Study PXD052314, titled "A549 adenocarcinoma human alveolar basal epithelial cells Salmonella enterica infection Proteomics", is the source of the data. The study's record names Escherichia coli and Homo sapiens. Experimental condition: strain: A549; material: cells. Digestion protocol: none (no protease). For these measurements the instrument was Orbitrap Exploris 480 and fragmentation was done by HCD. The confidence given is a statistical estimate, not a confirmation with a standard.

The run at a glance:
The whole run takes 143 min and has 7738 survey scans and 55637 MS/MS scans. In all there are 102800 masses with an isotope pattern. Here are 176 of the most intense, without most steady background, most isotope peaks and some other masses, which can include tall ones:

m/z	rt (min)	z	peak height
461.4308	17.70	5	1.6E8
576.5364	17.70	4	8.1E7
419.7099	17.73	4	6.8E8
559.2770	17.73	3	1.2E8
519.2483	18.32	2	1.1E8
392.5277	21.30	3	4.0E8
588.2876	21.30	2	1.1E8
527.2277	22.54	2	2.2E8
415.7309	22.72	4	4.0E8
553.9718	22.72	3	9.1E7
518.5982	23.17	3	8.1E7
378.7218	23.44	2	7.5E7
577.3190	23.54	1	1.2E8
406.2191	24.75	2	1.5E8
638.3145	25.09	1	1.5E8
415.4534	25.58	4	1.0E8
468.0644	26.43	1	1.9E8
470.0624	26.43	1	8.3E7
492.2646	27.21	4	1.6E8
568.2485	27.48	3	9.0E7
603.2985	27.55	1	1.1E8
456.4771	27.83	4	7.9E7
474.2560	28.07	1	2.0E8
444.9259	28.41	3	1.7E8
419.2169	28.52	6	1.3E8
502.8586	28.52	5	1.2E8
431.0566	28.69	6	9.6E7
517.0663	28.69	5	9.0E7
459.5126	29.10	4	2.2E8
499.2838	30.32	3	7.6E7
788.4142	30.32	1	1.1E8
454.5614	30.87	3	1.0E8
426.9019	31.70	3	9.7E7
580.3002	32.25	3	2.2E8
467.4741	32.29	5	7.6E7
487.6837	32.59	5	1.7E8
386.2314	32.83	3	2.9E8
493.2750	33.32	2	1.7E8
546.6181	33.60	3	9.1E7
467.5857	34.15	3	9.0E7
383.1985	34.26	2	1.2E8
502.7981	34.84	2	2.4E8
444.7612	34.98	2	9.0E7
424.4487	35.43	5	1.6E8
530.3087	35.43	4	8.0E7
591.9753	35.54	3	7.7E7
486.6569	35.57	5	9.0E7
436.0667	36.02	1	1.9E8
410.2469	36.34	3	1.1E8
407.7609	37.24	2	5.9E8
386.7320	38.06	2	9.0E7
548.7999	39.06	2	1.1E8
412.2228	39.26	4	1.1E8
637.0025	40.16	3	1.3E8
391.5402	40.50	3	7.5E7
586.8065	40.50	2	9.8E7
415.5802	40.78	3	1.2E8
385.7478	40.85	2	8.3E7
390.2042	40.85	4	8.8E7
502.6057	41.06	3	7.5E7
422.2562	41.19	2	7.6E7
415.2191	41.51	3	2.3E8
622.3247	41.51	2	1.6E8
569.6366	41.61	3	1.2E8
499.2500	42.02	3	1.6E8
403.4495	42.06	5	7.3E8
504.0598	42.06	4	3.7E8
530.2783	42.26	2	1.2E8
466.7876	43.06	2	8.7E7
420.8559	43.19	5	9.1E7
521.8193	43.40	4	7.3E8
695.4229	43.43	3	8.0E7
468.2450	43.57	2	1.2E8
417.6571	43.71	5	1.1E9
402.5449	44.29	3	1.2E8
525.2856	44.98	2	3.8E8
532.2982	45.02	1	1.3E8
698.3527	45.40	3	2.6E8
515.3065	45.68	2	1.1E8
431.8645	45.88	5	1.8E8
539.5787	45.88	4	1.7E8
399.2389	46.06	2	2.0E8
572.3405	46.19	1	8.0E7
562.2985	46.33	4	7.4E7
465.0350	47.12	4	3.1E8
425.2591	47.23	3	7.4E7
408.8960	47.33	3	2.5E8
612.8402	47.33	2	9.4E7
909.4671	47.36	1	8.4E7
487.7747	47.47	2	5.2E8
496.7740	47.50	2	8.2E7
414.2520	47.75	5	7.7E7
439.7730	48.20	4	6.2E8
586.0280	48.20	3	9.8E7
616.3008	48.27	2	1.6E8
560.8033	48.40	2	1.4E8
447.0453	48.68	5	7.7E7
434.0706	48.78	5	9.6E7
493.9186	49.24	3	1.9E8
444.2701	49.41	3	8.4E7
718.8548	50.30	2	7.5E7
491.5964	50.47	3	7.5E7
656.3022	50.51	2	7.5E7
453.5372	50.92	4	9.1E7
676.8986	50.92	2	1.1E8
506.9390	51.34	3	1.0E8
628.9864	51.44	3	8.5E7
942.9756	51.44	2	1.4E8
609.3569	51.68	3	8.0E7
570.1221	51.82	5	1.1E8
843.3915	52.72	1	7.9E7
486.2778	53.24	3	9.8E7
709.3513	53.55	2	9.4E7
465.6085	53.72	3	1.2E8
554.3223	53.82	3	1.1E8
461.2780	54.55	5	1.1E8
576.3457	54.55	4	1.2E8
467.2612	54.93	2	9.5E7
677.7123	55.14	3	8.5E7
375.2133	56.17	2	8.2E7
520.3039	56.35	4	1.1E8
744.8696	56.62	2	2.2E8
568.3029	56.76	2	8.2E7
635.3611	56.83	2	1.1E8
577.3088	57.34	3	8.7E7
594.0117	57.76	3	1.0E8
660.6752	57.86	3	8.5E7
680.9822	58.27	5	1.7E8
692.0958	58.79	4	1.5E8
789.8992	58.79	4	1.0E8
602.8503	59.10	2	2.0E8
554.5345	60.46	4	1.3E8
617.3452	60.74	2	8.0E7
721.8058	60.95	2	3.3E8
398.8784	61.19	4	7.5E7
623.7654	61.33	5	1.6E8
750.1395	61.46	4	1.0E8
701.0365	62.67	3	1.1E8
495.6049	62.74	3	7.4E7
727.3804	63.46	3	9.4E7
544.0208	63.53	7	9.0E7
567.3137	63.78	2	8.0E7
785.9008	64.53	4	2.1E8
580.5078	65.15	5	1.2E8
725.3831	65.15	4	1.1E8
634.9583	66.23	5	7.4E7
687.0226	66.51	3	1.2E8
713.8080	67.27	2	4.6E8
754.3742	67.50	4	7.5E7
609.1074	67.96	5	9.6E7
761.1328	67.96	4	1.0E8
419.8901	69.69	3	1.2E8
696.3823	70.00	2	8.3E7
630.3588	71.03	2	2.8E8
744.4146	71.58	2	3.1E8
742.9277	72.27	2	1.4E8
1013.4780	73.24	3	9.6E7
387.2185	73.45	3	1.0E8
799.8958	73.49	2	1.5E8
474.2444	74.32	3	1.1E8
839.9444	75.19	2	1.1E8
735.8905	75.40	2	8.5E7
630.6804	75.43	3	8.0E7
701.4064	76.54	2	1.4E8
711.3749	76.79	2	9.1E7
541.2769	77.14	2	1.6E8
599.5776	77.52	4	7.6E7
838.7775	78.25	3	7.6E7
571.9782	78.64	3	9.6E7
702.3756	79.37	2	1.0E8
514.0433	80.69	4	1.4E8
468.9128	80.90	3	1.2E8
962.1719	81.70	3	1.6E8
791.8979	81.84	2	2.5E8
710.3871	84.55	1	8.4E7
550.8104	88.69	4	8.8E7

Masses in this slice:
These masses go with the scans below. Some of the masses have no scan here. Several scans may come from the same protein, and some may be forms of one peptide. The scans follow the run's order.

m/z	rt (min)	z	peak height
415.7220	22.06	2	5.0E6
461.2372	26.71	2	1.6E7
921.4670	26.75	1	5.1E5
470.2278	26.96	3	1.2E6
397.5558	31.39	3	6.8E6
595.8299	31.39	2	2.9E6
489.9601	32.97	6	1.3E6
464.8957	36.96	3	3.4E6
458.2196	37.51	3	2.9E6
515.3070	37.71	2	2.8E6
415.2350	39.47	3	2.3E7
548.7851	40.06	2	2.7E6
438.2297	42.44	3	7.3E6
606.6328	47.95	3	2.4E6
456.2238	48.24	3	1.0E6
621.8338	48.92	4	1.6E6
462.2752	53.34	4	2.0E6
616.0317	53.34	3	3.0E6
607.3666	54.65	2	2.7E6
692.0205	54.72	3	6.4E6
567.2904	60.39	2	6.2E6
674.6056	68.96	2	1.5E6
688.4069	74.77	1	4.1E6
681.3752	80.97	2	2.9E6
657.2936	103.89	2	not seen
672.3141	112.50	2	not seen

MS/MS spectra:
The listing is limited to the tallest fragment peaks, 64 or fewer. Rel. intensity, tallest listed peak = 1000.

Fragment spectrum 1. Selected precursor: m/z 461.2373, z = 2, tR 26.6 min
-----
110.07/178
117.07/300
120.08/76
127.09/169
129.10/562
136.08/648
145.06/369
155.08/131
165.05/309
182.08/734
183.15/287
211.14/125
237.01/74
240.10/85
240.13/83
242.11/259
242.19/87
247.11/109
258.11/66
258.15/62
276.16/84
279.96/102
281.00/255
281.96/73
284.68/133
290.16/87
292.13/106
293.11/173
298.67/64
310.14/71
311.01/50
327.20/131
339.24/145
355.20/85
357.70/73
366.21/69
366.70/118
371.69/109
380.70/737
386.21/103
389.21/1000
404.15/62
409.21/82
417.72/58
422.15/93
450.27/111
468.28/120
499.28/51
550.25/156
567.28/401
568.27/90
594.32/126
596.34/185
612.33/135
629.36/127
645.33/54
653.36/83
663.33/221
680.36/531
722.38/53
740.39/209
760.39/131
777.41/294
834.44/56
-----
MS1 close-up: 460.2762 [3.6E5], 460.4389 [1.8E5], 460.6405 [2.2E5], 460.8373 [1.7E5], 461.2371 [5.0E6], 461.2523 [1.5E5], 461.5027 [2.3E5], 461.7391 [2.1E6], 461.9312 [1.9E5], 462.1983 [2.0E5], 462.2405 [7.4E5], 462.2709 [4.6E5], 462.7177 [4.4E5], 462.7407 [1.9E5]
Assignment: SGPLKEQY
Probability correct: 99%
Protein: Phosphomevalonate kinase (PMVK, Q15126)
Identified fragments: 389.21: y6 2+, 380.70: y6-NH3 2+, 182.08: y1, 136.08: imm(Y), 680.36: y5, 567.28: y4, 145.06: b2, 117.07: a2, 777.41: y6, 183.15: internal PL-CO, 242.11: b3, 663.33: y5-NH3, 740.39: b7, 596.34: internal PLKEQ, 293.11: y2-NH3, 127.09: internal GP-CO, 550.25: y4-NH3, 339.24: internal PLK, 612.33: b6, 155.08: internal GP, 327.20: a4, 760.39: y6-NH3, 594.32: b6-H2O, 211.14: internal PL, 468.28: internal PLKE, 292.13: y2-H2O, 386.21: internal KEQ, 422.15: y3-NH3, 242.19: internal LK, 355.20: b4, 409.21: y7-NH3 2+, 310.14: y2, 258.11: internal EQ, 258.15: internal KE, 417.72: y7 2+, 834.44: y7, 722.38: b7-H2O, 499.28: internal LKEQ

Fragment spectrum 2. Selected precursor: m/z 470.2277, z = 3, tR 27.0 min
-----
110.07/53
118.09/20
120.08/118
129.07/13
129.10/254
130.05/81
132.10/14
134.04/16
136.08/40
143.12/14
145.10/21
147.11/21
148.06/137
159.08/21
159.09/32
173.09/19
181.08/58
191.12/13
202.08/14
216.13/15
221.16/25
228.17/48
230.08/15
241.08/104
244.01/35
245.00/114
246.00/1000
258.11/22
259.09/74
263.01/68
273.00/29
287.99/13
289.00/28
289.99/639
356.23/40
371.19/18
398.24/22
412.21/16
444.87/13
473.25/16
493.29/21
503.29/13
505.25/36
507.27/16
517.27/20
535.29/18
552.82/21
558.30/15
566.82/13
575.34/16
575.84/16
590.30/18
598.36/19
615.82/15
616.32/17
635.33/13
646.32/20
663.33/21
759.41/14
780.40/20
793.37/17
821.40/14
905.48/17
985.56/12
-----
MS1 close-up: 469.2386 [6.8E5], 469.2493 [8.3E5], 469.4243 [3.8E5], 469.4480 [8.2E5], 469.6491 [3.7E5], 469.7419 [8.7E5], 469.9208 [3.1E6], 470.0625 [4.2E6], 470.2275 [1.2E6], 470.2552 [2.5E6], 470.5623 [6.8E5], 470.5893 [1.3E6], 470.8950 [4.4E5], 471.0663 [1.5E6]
Assignment: NDGLWHM(ox)KTYK
Probability correct: 90%
Protein: Malignant T-cell-amplified sequence 1 (MCTS1, Q9ULC4) (or a close relative)
Identified fragments: 129.10: y1-H2O, 110.07: imm(H), 136.08: imm(Y), 505.25: y7 2+, 159.09: imm(W), 147.11: y1, 590.30: y9 2+, 412.21: y6 2+, 473.25: y7-CH4SO 2+, 230.08: b2, 558.30: y9-CH4SO 2+, 759.41: y6-CH4SO, 202.08: a2

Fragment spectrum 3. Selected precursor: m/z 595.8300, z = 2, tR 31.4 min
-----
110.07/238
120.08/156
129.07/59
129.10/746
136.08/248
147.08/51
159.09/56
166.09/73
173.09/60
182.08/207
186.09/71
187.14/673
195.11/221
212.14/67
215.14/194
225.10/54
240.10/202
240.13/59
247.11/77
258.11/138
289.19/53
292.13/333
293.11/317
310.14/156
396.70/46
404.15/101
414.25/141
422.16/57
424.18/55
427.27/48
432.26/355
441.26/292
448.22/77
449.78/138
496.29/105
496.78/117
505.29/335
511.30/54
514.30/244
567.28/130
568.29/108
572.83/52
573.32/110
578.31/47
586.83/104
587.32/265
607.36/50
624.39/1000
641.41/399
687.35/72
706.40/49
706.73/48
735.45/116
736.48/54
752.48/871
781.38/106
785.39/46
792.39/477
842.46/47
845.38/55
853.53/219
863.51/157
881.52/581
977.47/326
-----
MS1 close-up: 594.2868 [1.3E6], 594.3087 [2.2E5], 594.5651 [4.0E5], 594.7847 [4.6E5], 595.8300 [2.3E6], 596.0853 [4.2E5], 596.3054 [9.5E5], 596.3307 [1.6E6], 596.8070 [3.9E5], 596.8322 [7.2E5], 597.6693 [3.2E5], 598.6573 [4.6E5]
Against scan 1, this peptide measures about 269.19 Da heavier. The peaks in common include that scan's y1, y2 and y4. Moved by the same mass: that scan's b2 to 414.25 (b4 here), b3 to 511.30 (b5 here), b4 to 624.39 (b6 here), b6 to 881.52 (b8 here).
Assignment: RLSGPLKEQY
Probability correct: 99%
Protein: Phosphomevalonate kinase (PMVK, Q15126)
Identified fragments: 624.39: b6, 752.48: b7, 881.52: b8, 432.26: b8-H2O 2+, 505.29: b9 2+, 292.13: y2-H2O, 293.11: y2-NH3, 441.26: b8 2+, 587.32: precursor-NH3 2+, 136.08: imm(Y), 853.53: a8, 182.08: y1, 240.10: internal EQ-H2O, 863.51: b8-H2O, 310.14: y2, 414.25: b4, 258.11: internal EQ, 567.28: y4, 496.78: b9-NH3 2+, 735.45: b7-NH3, 496.29: b9-H2O 2+, 586.83: precursor-H2O 2+, 422.16: y3-NH3, 511.30: b5, 607.36: b6-NH3

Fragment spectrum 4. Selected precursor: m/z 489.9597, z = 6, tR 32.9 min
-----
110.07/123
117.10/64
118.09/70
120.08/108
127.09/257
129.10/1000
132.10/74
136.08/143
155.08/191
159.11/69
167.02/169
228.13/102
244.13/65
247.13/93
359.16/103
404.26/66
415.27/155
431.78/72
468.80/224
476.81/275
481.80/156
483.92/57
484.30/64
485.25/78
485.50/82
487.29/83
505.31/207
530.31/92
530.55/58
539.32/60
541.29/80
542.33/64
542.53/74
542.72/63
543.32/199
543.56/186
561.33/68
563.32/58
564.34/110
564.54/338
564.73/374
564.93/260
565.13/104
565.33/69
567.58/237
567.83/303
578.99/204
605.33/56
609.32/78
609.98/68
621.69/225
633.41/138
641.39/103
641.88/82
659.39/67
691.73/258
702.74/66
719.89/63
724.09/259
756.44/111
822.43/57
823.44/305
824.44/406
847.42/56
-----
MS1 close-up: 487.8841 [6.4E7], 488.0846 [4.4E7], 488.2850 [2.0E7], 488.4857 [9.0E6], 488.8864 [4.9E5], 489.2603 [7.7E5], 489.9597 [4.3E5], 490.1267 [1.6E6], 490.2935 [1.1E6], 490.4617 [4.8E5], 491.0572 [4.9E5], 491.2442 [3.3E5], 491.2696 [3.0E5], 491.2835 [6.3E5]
Assignment: no peptide assigned

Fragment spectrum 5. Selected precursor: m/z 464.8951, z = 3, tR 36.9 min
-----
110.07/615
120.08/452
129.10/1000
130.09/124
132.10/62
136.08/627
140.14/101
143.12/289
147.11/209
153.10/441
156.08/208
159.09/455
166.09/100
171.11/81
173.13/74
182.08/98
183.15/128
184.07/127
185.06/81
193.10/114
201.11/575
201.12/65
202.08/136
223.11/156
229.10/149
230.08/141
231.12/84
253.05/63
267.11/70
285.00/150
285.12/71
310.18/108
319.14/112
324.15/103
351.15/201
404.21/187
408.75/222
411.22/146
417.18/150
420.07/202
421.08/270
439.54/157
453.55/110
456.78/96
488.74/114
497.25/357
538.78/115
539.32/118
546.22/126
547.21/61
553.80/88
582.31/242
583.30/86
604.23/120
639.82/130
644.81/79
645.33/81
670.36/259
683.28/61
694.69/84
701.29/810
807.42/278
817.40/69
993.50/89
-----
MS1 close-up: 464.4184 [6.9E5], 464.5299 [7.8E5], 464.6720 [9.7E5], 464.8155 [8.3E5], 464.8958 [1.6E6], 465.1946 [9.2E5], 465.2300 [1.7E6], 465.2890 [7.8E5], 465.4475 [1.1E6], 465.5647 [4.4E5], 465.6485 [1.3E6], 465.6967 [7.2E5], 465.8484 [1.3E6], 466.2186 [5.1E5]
Against scan 2, the neutral mass is about 16.00 Da lighter. Recurring here: that scan's b2 and y1. Shifted by that mass, divided by the ion's charge: scan 2's y6 2+ to 404.21, y7 2+ to 497.25, y9 2+ to 582.31.
Assignment: NDGLWHMKTYK
Probability correct: 99%
Protein: Malignant T-cell-amplified sequence 1 (MCTS1, Q9ULC4) (or a close relative)
Identified fragments: 129.10: y1-H2O, 136.08: imm(Y), 110.07: imm(H), 159.09: imm(W), 497.25: y7 2+, 807.42: y6, 670.36: y5, 582.31: y9 2+, 147.11: y1, 404.21: y6 2+, 411.22: y3, 230.08: b2, 202.08: a2, 639.82: y10 2+, 130.09: y1-NH3, 539.32: y4, 488.74: y7-NH3 2+, 310.18: y2, 993.50: y7, 553.80: y8 2+

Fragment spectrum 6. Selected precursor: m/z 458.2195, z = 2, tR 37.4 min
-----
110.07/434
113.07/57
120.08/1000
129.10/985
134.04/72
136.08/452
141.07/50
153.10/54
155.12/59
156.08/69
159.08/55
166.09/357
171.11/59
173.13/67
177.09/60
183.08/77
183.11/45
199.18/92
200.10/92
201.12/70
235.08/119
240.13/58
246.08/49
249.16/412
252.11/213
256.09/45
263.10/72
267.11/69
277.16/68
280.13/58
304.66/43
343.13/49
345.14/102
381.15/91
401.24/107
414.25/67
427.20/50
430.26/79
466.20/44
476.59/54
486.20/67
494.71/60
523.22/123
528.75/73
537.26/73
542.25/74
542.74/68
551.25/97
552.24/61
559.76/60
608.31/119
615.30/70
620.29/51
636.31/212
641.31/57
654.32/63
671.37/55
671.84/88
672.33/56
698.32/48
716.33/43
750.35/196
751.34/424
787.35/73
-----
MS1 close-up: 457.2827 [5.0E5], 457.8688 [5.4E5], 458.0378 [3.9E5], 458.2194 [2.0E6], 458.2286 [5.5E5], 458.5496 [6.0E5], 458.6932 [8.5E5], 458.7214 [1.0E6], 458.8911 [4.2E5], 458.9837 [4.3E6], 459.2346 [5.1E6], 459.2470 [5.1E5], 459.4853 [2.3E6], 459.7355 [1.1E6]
Assignment: AQEHGLNF
Probability correct: 85%
Protein: Phosphomevalonate kinase (PMVK, Q15126)
Identified fragments: 120.08: imm(F), 110.07: imm(H), 166.09: y1, 636.31: b6, 750.35: b7, 523.22: b5, 608.31: a6, 200.10: b2, 183.08: b2-NH3, 263.10: y2-NH3, 280.13: y2, 698.32: y6-H2O, 466.20: b4, 716.33: y6

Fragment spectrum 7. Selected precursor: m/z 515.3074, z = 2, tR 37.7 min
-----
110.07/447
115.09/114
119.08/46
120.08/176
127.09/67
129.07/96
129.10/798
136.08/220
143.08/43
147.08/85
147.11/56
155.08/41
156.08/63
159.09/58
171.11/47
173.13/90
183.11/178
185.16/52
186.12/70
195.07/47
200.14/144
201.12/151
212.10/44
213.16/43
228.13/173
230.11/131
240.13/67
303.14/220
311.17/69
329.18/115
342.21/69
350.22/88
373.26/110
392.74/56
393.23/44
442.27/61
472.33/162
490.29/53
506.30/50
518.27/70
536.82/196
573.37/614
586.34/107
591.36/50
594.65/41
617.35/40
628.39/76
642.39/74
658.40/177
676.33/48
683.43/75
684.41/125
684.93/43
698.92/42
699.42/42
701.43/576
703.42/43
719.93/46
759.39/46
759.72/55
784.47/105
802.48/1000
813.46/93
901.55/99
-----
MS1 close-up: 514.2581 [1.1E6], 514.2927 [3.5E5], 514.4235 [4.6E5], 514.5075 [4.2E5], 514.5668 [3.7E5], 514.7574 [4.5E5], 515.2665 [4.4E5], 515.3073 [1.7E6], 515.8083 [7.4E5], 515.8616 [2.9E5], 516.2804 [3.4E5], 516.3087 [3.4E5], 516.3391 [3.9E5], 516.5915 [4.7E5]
Assignment: GAVTQTVRVV
Probability correct: 99%
Protein: Phosphomevalonate kinase (PMVK, Q15126)
Identified fragments: 802.48: y7, 573.37: y5, 701.43: y6, 183.11: internal VT-H2O, 228.13: b3, 472.33: y4, 201.12: internal VT, 200.14: a3, 230.11: internal TQ, 684.41: y6-NH3, 329.18: b4, 373.26: y3, 784.47: y7-H2O, 901.55: y8, 129.07: b2, 813.46: b8, 173.13: internal VT-CO, 342.21: y6-H2O 2+, 311.17: b4-H2O, 442.27: y8-H2O 2+, 392.74: y7-H2O 2+, 506.30: precursor-H2O 2+, 171.11: internal AV, 212.10: internal TQ-H2O, 393.23: y7-NH3 2+

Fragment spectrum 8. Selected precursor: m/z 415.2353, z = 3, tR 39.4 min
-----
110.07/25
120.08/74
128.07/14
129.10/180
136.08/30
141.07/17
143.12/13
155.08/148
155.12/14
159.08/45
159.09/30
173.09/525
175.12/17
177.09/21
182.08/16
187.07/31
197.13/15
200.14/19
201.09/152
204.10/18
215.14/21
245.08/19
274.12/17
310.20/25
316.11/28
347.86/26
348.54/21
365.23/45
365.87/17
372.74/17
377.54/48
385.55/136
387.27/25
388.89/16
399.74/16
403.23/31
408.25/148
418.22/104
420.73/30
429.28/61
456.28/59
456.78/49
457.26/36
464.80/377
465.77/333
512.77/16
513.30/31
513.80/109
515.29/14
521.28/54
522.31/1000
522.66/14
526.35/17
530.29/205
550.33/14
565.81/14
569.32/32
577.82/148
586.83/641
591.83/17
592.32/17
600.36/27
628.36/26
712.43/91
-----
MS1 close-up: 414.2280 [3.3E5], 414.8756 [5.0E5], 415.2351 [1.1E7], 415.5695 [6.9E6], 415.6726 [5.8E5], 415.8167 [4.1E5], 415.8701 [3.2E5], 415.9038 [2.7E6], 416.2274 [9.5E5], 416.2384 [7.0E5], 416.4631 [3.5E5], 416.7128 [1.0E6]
Assignment: not identified

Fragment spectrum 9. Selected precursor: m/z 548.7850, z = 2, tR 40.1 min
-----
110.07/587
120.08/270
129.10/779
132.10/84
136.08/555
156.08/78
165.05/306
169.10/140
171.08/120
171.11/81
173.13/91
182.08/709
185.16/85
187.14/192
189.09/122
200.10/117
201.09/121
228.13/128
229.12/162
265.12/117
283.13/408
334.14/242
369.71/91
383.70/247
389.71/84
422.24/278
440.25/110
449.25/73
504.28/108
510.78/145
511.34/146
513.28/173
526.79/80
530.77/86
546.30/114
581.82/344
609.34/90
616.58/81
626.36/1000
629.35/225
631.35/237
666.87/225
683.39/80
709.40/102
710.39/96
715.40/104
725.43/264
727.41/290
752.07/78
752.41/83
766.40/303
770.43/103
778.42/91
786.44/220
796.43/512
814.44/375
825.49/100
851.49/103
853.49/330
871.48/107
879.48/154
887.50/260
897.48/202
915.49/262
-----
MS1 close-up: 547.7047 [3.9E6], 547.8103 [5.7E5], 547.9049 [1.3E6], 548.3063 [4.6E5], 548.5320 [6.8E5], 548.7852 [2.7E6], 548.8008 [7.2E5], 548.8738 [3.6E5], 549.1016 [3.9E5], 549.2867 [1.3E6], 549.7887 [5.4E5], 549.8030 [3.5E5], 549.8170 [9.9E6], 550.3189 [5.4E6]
Assignment: QRLLDTSTY
Probability correct: 99%
Protein: Phosphomevalonate kinase (PMVK, Q15126)
Identified fragments: 626.36: b5, 182.08: y1, 136.08: imm(Y), 796.43: b7-H2O, 283.13: y2, 814.44: b7, 727.41: b6, 915.49: b8, 887.50: a8, 786.44: a7, 897.48: b8-H2O, 265.12: y2-H2O, 709.40: b6-H2O, 710.39: b6-NH3, 609.34: b5-NH3

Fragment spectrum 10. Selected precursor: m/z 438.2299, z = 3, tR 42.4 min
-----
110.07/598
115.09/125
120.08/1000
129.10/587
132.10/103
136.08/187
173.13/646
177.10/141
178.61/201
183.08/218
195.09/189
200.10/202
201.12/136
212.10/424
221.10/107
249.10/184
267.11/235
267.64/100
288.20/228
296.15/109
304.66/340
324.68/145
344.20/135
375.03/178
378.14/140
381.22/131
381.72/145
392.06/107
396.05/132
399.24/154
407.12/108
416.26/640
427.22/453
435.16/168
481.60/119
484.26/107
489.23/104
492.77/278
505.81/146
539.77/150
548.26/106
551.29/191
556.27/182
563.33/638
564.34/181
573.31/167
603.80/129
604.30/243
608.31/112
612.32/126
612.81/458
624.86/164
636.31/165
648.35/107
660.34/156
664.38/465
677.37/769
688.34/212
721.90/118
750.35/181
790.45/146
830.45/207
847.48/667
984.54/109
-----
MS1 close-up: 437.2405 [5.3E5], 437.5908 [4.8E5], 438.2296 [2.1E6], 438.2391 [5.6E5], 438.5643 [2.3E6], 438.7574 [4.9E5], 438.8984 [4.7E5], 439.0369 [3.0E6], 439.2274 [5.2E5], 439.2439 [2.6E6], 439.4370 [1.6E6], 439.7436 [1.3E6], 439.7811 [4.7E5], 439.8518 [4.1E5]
Against scan 6, the neutral mass is about 397.24 Da heavier. Shared peaks include that scan's b2, b6 and b7. Moved by the same mass: that scan's y1 to 563.33 (y4 here), y2 to 677.37 (y5 here).
Assignment: AQEHGLNFQRL
Probability correct: 99%
Protein: Phosphomevalonate kinase (PMVK, Q15126)
Identified fragments: 120.08: imm(F), 677.37: y5, 847.48: y7, 416.26: y3, 563.33: y4, 110.07: imm(H), 612.81: y10-NH3 2+, 492.77: y8 2+, 267.11: internal EH, 288.20: y2, 183.08: b2-NH3, 830.45: y7-NH3, 200.10: b2, 195.09: internal HG, 249.10: internal EH-H2O, 750.35: b7, 636.31: b6, 399.24: y3-NH3, 612.32: y10-H2O 2+, 984.54: y8, 484.26: y8-NH3 2+, 132.10: y1

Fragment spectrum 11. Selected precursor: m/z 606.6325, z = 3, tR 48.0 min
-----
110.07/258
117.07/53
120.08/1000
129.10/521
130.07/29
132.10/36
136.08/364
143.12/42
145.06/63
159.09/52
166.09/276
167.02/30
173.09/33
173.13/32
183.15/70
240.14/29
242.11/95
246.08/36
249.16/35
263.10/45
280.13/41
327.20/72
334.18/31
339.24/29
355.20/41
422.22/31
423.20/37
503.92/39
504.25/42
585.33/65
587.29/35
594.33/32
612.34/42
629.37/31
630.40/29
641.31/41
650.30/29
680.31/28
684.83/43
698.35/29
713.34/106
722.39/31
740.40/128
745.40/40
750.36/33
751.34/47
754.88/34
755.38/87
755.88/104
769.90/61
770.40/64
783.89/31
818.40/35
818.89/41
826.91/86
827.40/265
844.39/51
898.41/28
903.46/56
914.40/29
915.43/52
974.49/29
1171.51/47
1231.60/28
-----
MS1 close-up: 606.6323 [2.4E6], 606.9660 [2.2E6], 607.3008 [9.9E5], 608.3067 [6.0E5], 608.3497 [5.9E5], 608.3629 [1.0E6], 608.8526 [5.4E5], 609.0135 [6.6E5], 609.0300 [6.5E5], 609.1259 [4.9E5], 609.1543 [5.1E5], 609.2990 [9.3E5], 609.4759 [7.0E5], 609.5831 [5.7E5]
Compared with scan 1, this peptide measures about 896.42 Da heavier. The peaks in common include that scan's b2, b3, b4, b6 and b7.
Assignment: SGPLKEQYAQEHGLNF
Probability correct: 99%
Protein: Phosphomevalonate kinase (PMVK, Q15126)
Identified fragments: 120.08: imm(F), 136.08: imm(Y), 166.09: y1, 110.07: imm(H), 740.40: b7, 713.34: b13 2+, 242.11: b3, 826.91: b15 2+, 327.20: a4, 770.40: b14 2+ 13C, 145.06: b2, 769.90: b14 2+, 903.46: b8, 117.07: a2, 915.43: y8, 844.39: y7, 263.10: y2-NH3, 684.83: b12 2+, 612.34: b6, 280.13: y2, 355.20: b4, 818.40: b15-NH3 2+, 587.29: y5, 594.33: b6-H2O, 722.39: b7-H2O, 422.22: internal HGLN, 339.24: internal PLK, 974.49: b9, 898.41: y8-NH3, 1231.60: b11

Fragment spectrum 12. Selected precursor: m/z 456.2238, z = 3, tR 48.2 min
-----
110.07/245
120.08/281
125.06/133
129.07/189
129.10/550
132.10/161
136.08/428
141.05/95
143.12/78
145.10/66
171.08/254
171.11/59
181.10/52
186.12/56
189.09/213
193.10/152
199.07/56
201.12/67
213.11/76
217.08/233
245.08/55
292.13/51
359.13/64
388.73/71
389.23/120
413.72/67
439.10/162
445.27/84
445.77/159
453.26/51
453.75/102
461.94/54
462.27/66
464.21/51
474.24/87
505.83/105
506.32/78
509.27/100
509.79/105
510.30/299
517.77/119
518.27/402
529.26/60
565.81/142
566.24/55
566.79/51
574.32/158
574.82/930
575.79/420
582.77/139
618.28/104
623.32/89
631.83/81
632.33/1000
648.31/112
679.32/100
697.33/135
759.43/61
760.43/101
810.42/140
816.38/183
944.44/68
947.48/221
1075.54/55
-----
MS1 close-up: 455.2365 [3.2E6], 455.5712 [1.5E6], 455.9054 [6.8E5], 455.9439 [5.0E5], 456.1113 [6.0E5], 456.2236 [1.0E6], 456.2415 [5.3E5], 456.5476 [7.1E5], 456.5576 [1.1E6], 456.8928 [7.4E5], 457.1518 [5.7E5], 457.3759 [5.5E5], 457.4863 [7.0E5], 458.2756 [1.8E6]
Assignment: AGYQHIRMYDL
Probability correct: 99%
Protein: Target of rapamycin complex subunit LST8 (MLST8, Q9BVC4)
Identified fragments: 136.08: imm(Y), 110.07: imm(H), 947.48: y7, 129.07: b2, 132.10: y1, 810.42: y6, 697.33: y5, 648.31: y10 2+, 618.28: b10 2+, 679.32: y5-H2O, 474.24: y7 2+, 413.72: b7 2+, 529.26: y8-H2O 2+, 1075.54: y8, 566.24: internal RMYD, 292.13: b3

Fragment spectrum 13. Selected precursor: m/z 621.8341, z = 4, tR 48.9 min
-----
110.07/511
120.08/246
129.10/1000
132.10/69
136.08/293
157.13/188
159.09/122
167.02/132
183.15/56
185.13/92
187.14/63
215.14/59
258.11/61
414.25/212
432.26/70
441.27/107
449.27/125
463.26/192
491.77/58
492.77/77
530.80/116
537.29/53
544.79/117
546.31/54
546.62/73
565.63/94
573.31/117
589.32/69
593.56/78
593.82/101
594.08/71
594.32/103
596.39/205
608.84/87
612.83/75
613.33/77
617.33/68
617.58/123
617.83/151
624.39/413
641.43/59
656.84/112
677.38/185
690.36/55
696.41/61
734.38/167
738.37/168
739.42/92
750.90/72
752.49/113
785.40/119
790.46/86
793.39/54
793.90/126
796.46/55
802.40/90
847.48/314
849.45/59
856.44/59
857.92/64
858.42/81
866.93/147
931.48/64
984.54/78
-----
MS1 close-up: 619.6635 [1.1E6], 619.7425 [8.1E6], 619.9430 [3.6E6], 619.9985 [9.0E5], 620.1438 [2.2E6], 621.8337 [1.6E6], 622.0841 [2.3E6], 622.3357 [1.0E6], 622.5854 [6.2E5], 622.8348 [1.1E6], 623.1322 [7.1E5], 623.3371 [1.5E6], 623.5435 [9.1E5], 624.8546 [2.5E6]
Against scan 10, the neutral mass is about 1171.64 Da heavier. Recurring here: that scan's y1, y5, y7, y8 and y8 2+.
Assignment: RLSGPLKEQYAQEHGLNFQRL
Probability correct: 99%
Protein: Phosphomevalonate kinase (PMVK, Q15126)
Identified fragments: 110.07: imm(H), 624.39: b6, 847.48: y7, 136.08: imm(Y), 120.08: imm(F), 414.25: b4, 596.39: a6, 677.38: y5, 738.37: y12 2+, 617.83: precursor-NH3 4+ 13C, 866.93: y14 2+, 793.90: y13-NH3 2+, 617.58: precursor-NH3 4+, 656.84: y11 2+, 441.27: b8 2+, 565.63: b15 3+, 802.40: y13 2+, 790.46: y6, 858.42: y14-H2O 2+ 13C, 984.54: y8, 492.77: y8 2+, 546.62: b14 3+, 750.90: b13 2+, 432.26: b8-H2O 2+, 132.10: y1, 617.33: precursor-H2O 4+, 857.92: y14-H2O 2+, 258.11: internal EQ, 690.36: b18 3+

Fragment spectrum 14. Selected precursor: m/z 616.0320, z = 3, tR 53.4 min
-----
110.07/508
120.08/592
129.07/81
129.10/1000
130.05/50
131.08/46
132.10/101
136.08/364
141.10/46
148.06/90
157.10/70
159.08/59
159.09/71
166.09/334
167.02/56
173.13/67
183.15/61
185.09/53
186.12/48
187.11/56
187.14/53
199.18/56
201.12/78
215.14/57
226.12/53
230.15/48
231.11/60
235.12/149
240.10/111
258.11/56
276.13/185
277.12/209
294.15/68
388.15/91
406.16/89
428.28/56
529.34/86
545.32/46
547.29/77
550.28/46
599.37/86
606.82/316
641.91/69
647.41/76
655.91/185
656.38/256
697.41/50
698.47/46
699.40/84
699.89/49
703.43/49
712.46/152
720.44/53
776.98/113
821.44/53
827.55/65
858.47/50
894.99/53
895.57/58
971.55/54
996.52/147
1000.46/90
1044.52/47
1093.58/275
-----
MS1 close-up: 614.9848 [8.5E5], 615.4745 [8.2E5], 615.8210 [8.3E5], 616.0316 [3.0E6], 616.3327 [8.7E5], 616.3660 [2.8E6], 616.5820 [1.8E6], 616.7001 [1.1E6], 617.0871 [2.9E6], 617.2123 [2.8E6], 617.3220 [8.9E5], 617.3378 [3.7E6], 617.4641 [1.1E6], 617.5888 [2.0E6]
Assignment: KTSVIKGIKNQLIEQF
Probability correct: 99%
Protein: Malignant T-cell-amplified sequence 1 (MCTS1, Q9ULC4)
Identified fragments: 120.08: imm(F), 166.09: y1, 277.12: y2-NH3, 655.91: b12 2+, 276.13: y2-H2O, 712.46: b13 2+, 776.98: b14 2+, 406.16: y3-NH3, 599.37: b11 2+, 529.34: b5, 647.41: b12-NH3 2+, 159.09: b3 2+, 294.15: y2, 827.55: b8, 230.15: b2

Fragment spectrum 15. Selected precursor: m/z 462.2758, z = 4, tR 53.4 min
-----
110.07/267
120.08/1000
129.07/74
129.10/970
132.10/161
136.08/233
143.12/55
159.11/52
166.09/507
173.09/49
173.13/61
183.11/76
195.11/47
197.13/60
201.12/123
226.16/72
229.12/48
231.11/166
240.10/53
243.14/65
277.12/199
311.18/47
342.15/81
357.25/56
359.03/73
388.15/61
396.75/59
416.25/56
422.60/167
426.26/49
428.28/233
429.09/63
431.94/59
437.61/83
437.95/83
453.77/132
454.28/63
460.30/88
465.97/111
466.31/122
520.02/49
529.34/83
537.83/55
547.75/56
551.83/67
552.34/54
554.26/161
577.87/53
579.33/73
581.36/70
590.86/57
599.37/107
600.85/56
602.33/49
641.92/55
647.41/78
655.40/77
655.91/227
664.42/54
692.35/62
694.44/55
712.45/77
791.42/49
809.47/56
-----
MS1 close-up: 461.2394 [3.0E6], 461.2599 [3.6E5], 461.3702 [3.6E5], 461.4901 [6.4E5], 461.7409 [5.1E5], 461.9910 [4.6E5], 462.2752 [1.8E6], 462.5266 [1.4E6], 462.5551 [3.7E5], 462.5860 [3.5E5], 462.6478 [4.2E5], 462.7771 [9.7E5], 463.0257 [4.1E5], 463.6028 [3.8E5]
Same neutral mass as scan 14, at another charge and at about the same time. The peaks in common include scan 14's b5, b11 2+, b12 2+, b13 2+ and y1.
Assignment: KTSVIKGIKNQLIEQF
Probability correct: 90%
Protein: Malignant T-cell-amplified sequence 1 (MCTS1, Q9ULC4)
Identified fragments: 120.08: imm(F), 166.09: y1, 655.91: b12 2+, 277.12: y2-NH3, 599.37: b11 2+, 437.95: b12 3+ 13C, 437.61: b12 3+, 529.34: b5, 647.41: b12-NH3 2+, 712.45: b13 2+, 590.86: b11-NH3 2+, 416.25: b4

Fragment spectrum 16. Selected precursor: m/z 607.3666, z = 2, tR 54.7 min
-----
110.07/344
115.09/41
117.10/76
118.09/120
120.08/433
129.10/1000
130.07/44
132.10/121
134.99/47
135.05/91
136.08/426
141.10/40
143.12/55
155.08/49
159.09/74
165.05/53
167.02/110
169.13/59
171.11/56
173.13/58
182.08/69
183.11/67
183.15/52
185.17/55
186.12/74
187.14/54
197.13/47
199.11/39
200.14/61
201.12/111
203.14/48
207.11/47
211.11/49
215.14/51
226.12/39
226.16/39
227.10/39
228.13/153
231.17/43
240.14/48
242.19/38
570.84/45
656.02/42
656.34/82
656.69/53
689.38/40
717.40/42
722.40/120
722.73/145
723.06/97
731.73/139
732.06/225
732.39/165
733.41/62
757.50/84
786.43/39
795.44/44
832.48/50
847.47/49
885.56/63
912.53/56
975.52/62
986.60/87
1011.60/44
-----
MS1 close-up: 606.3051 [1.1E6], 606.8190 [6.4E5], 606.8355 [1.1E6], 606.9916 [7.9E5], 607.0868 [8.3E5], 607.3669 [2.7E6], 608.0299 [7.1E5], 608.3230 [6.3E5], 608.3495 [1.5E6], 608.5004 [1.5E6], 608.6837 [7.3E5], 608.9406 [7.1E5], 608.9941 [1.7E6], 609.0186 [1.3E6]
Against scan 7, this peptide measures about 184.12 Da heavier. Recurring here: that scan's b3. Shifted by that mass: that scan's y5 to 757.50 (y7 here), y6 to 885.56 (y8 here), y7 to 986.60 (y9 here).
Assignment: GAVTQTVRVVAL
Probability correct: 90%
Protein: Phosphomevalonate kinase (PMVK, Q15126)
Identified fragments: 228.13: b3, 132.10: y1, 986.60: y9, 757.50: y7, 885.56: y8, 200.14: a3, 912.53: b9, 203.14: y2, 1011.60: b10

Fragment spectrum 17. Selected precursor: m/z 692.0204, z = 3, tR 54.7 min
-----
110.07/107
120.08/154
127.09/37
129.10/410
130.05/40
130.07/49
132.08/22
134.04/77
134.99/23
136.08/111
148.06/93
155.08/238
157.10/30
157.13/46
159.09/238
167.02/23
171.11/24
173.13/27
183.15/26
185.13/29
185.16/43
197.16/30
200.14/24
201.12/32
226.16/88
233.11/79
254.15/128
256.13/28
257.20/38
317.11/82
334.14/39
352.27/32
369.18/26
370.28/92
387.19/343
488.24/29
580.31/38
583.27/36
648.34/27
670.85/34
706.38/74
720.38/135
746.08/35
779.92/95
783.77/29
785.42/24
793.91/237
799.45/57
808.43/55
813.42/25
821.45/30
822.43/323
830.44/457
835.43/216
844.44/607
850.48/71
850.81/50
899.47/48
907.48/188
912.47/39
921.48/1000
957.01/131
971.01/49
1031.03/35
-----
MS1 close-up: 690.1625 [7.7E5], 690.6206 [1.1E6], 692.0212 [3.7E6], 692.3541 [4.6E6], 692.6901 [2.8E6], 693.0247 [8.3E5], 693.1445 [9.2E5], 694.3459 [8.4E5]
Assignment: ALEQSRQQRGWVFTPGVD
Probability correct: 90%
Protein: Phosphomevalonate kinase (PMVK, Q15126)
Identified fragments: 921.48: b16 2+, 844.44: b14 2+, 129.10: internal GV-CO, 387.19: y4, 155.08: internal PG, 159.09: imm(W), 793.91: b13 2+, 835.43: b14-H2O 2+, 120.08: imm(F), 720.38: b12 2+, 254.15: internal PGV, 233.11: y2, 134.04: y1, 971.01: b17 2+, 157.13: a2, 912.47: b16-H2O 2+, 127.09: internal PG-CO, 670.85: b11 2+, 157.10: internal GV, 185.13: b2, 488.24: y5, 256.13: internal TPG, 369.18: y4-H2O, 813.42: b7

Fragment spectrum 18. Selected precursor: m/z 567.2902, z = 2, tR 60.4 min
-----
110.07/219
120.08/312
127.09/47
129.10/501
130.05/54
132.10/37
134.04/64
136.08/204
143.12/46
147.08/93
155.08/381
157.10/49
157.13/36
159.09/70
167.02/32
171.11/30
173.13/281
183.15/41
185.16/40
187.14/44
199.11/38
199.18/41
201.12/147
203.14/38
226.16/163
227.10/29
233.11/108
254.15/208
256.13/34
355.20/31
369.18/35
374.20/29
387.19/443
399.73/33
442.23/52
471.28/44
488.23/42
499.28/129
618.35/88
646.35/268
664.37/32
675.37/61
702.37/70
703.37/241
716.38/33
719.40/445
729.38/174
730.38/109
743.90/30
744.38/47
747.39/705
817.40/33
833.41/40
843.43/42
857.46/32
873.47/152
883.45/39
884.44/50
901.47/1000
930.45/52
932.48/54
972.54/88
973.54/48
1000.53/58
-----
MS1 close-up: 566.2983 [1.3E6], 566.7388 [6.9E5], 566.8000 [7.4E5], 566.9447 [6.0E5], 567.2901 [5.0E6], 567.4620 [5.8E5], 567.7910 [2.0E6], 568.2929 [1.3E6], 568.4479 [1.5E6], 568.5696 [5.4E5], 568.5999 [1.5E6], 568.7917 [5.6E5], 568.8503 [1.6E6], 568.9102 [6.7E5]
Compared with scan 17, this peptide measures about 940.47 Da lighter. Shared peaks include scan 17's y1, y2, y4 and y5. Shifted by that mass, divided by the ion's charge: scan 17's b14 2+ to 374.20 (b6 2+ here).
Assignment: RGWVFTPGVD
Probability correct: 99%
Protein: Phosphomevalonate kinase (PMVK, Q15126)
Identified fragments: 901.47: b8, 747.39: b6, 129.10: internal GV-CO, 719.40: a6, 387.19: y4, 155.08: internal PG, 120.08: imm(F), 646.35: b5, 254.15: internal PGV, 729.38: b6-H2O, 873.47: a8, 499.28: b4, 233.11: y2, 618.35: a5, 972.54: a9, 159.09: imm(W), 134.04: y1, 1000.53: b9, 442.23: b8-H2O 2+, 884.44: b8-NH3, 157.10: internal GV, 127.09: internal PG-CO, 471.28: a4, 488.23: y5, 883.45: b8-H2O, 199.11: internal TP, 369.18: y4-H2O, 256.13: internal TPG, 355.20: internal TPGV, 171.11: internal TP-CO, 374.20: b6 2+

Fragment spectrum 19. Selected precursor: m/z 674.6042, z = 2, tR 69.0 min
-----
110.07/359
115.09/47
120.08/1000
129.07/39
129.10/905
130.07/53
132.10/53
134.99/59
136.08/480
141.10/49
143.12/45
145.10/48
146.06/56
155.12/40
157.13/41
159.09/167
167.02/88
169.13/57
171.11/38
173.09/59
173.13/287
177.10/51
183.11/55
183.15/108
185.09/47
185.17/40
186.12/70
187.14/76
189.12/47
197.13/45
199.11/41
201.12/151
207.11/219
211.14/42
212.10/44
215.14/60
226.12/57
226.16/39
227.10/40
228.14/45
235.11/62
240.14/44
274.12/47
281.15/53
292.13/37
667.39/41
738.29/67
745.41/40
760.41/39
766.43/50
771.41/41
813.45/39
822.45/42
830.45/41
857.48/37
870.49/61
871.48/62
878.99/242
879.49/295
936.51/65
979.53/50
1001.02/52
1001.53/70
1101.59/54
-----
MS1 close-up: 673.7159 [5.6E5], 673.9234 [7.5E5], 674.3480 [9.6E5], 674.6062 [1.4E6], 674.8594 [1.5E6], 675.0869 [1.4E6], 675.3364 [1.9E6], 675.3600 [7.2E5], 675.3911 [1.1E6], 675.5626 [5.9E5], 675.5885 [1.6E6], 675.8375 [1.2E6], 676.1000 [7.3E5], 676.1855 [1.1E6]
Assignment: none found

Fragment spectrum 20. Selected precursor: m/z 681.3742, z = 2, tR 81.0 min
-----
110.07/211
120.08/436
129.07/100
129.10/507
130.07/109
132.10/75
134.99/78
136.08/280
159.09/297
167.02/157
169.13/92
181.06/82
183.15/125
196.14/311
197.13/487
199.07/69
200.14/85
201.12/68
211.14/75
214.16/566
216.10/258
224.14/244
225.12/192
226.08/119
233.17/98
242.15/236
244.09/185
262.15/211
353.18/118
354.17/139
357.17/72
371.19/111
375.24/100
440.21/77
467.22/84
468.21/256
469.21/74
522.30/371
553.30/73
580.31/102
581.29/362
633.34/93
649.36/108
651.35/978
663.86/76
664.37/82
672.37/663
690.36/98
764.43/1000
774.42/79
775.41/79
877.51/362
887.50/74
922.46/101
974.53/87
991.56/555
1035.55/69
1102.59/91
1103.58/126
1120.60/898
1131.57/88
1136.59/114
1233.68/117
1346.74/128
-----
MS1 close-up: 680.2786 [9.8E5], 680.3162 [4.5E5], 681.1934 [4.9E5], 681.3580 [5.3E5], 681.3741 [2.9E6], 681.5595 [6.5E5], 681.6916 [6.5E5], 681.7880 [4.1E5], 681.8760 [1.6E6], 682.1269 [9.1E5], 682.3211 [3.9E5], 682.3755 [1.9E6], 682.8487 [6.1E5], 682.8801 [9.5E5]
Assignment: QLENLIEFIRS
Probability correct: 99%
Protein: Phosphomevalonate kinase (PMVK, Q15126)
Identified fragments: 764.43: y6, 651.35: y5, 1120.60: y9, 672.37: precursor-H2O 2+, 214.16: a2, 991.56: y8, 120.08: imm(F), 522.30: y4, 581.29: b5-NH3, 877.51: y7, 216.10: internal EN-CO, 468.21: b4-NH3, 224.14: b2-H2O, 242.15: b2, 262.15: y2, 225.12: b2-NH3, 244.09: internal EN, 354.17: b3-NH3, 1103.58: y9-NH3, 226.08: internal EN-H2O, 353.18: b3-H2O, 1233.68: y10, 371.19: b3, 580.31: b5-H2O, 633.34: y5-H2O, 1102.59: y9-H2O, 974.53: y8-NH3, 467.22: b4-H2O, 357.17: internal LEN

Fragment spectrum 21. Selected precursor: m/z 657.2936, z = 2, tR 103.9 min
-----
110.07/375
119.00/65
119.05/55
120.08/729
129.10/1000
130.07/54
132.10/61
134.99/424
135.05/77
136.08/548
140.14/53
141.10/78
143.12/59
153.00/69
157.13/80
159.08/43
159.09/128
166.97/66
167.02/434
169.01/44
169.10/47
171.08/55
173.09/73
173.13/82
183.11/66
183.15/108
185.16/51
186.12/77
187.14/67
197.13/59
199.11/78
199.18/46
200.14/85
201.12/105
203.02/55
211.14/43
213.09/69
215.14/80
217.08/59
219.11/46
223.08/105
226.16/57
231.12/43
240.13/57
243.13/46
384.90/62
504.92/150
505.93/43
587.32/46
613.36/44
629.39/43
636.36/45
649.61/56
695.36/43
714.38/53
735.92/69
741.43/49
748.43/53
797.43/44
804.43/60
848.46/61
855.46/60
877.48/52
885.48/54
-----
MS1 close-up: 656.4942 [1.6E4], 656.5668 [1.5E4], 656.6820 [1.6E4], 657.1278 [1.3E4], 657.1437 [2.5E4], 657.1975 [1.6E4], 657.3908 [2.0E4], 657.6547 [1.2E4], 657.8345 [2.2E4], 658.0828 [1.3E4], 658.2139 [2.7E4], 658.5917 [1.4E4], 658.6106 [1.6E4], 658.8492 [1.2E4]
Assignment: no peptide assigned

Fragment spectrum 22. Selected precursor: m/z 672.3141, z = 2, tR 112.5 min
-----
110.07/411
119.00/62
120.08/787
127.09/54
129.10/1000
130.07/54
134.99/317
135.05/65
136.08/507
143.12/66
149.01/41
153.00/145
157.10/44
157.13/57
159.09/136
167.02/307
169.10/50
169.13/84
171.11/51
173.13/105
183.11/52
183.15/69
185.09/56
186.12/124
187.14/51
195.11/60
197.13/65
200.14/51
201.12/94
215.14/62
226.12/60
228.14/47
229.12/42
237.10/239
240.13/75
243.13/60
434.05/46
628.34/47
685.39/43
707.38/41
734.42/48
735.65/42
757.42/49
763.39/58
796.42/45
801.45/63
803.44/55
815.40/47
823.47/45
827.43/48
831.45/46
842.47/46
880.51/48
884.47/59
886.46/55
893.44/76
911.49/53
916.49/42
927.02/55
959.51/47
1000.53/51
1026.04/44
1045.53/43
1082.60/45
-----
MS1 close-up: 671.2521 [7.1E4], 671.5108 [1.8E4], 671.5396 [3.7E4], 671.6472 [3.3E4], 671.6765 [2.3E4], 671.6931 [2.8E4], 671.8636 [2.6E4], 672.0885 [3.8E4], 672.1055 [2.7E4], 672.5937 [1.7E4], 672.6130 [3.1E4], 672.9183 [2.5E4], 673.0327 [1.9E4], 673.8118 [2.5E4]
Assignment: no confident match

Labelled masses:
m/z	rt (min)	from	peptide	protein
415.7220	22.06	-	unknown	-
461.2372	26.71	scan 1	SGPLKEQY	PMVK
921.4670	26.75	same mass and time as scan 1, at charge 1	SGPLKEQY	PMVK
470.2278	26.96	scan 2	NDGLWHM(ox)KTYK	MCTS1 (or a close relative)
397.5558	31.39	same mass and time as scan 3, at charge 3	RLSGPLKEQY	PMVK
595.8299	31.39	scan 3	RLSGPLKEQY	PMVK
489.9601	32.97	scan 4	unknown	-
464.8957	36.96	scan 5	NDGLWHMKTYK	MCTS1 (or a close relative)
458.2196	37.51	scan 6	AQEHGLNF	PMVK
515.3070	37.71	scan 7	GAVTQTVRVV	PMVK
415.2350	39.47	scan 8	unknown	-
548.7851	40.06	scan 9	QRLLDTSTY	PMVK
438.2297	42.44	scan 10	AQEHGLNFQRL	PMVK
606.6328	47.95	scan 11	SGPLKEQYAQEHGLNF	PMVK
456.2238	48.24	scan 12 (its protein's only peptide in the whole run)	AGYQHIRMYDL	MLST8 (rests on one peptide)
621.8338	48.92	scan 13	RLSGPLKEQYAQEHGLNFQRL	PMVK
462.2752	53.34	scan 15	KTSVIKGIKNQLIEQF	MCTS1
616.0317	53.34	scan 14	KTSVIKGIKNQLIEQF	MCTS1
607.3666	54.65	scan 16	GAVTQTVRVVAL	PMVK
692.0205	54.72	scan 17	ALEQSRQQRGWVFTPGVD	PMVK
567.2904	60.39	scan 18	RGWVFTPGVD	PMVK
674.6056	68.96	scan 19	unknown	-
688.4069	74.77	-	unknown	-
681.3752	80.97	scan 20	QLENLIEFIRS	PMVK
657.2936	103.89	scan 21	unknown	-
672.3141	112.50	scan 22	unknown	-

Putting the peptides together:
- Scans 1, 3, 6, 7, 9, 10, 11, 13, 16, 17, 18 and 20: 12 peptides of Phosphomevalonate kinase (PMVK, Q15126). These scans cover residues 42-68, 123-150 and 180-190 of its 192 residues.
- Scans 2, 5, 14 and 15: 2 peptides of Malignant T-cell-amplified sequence 1 (MCTS1, Q9ULC4). These scans cover residues 18-33 and 171-181 of its 181 residues. 1 of the peptides could also come from a close relative.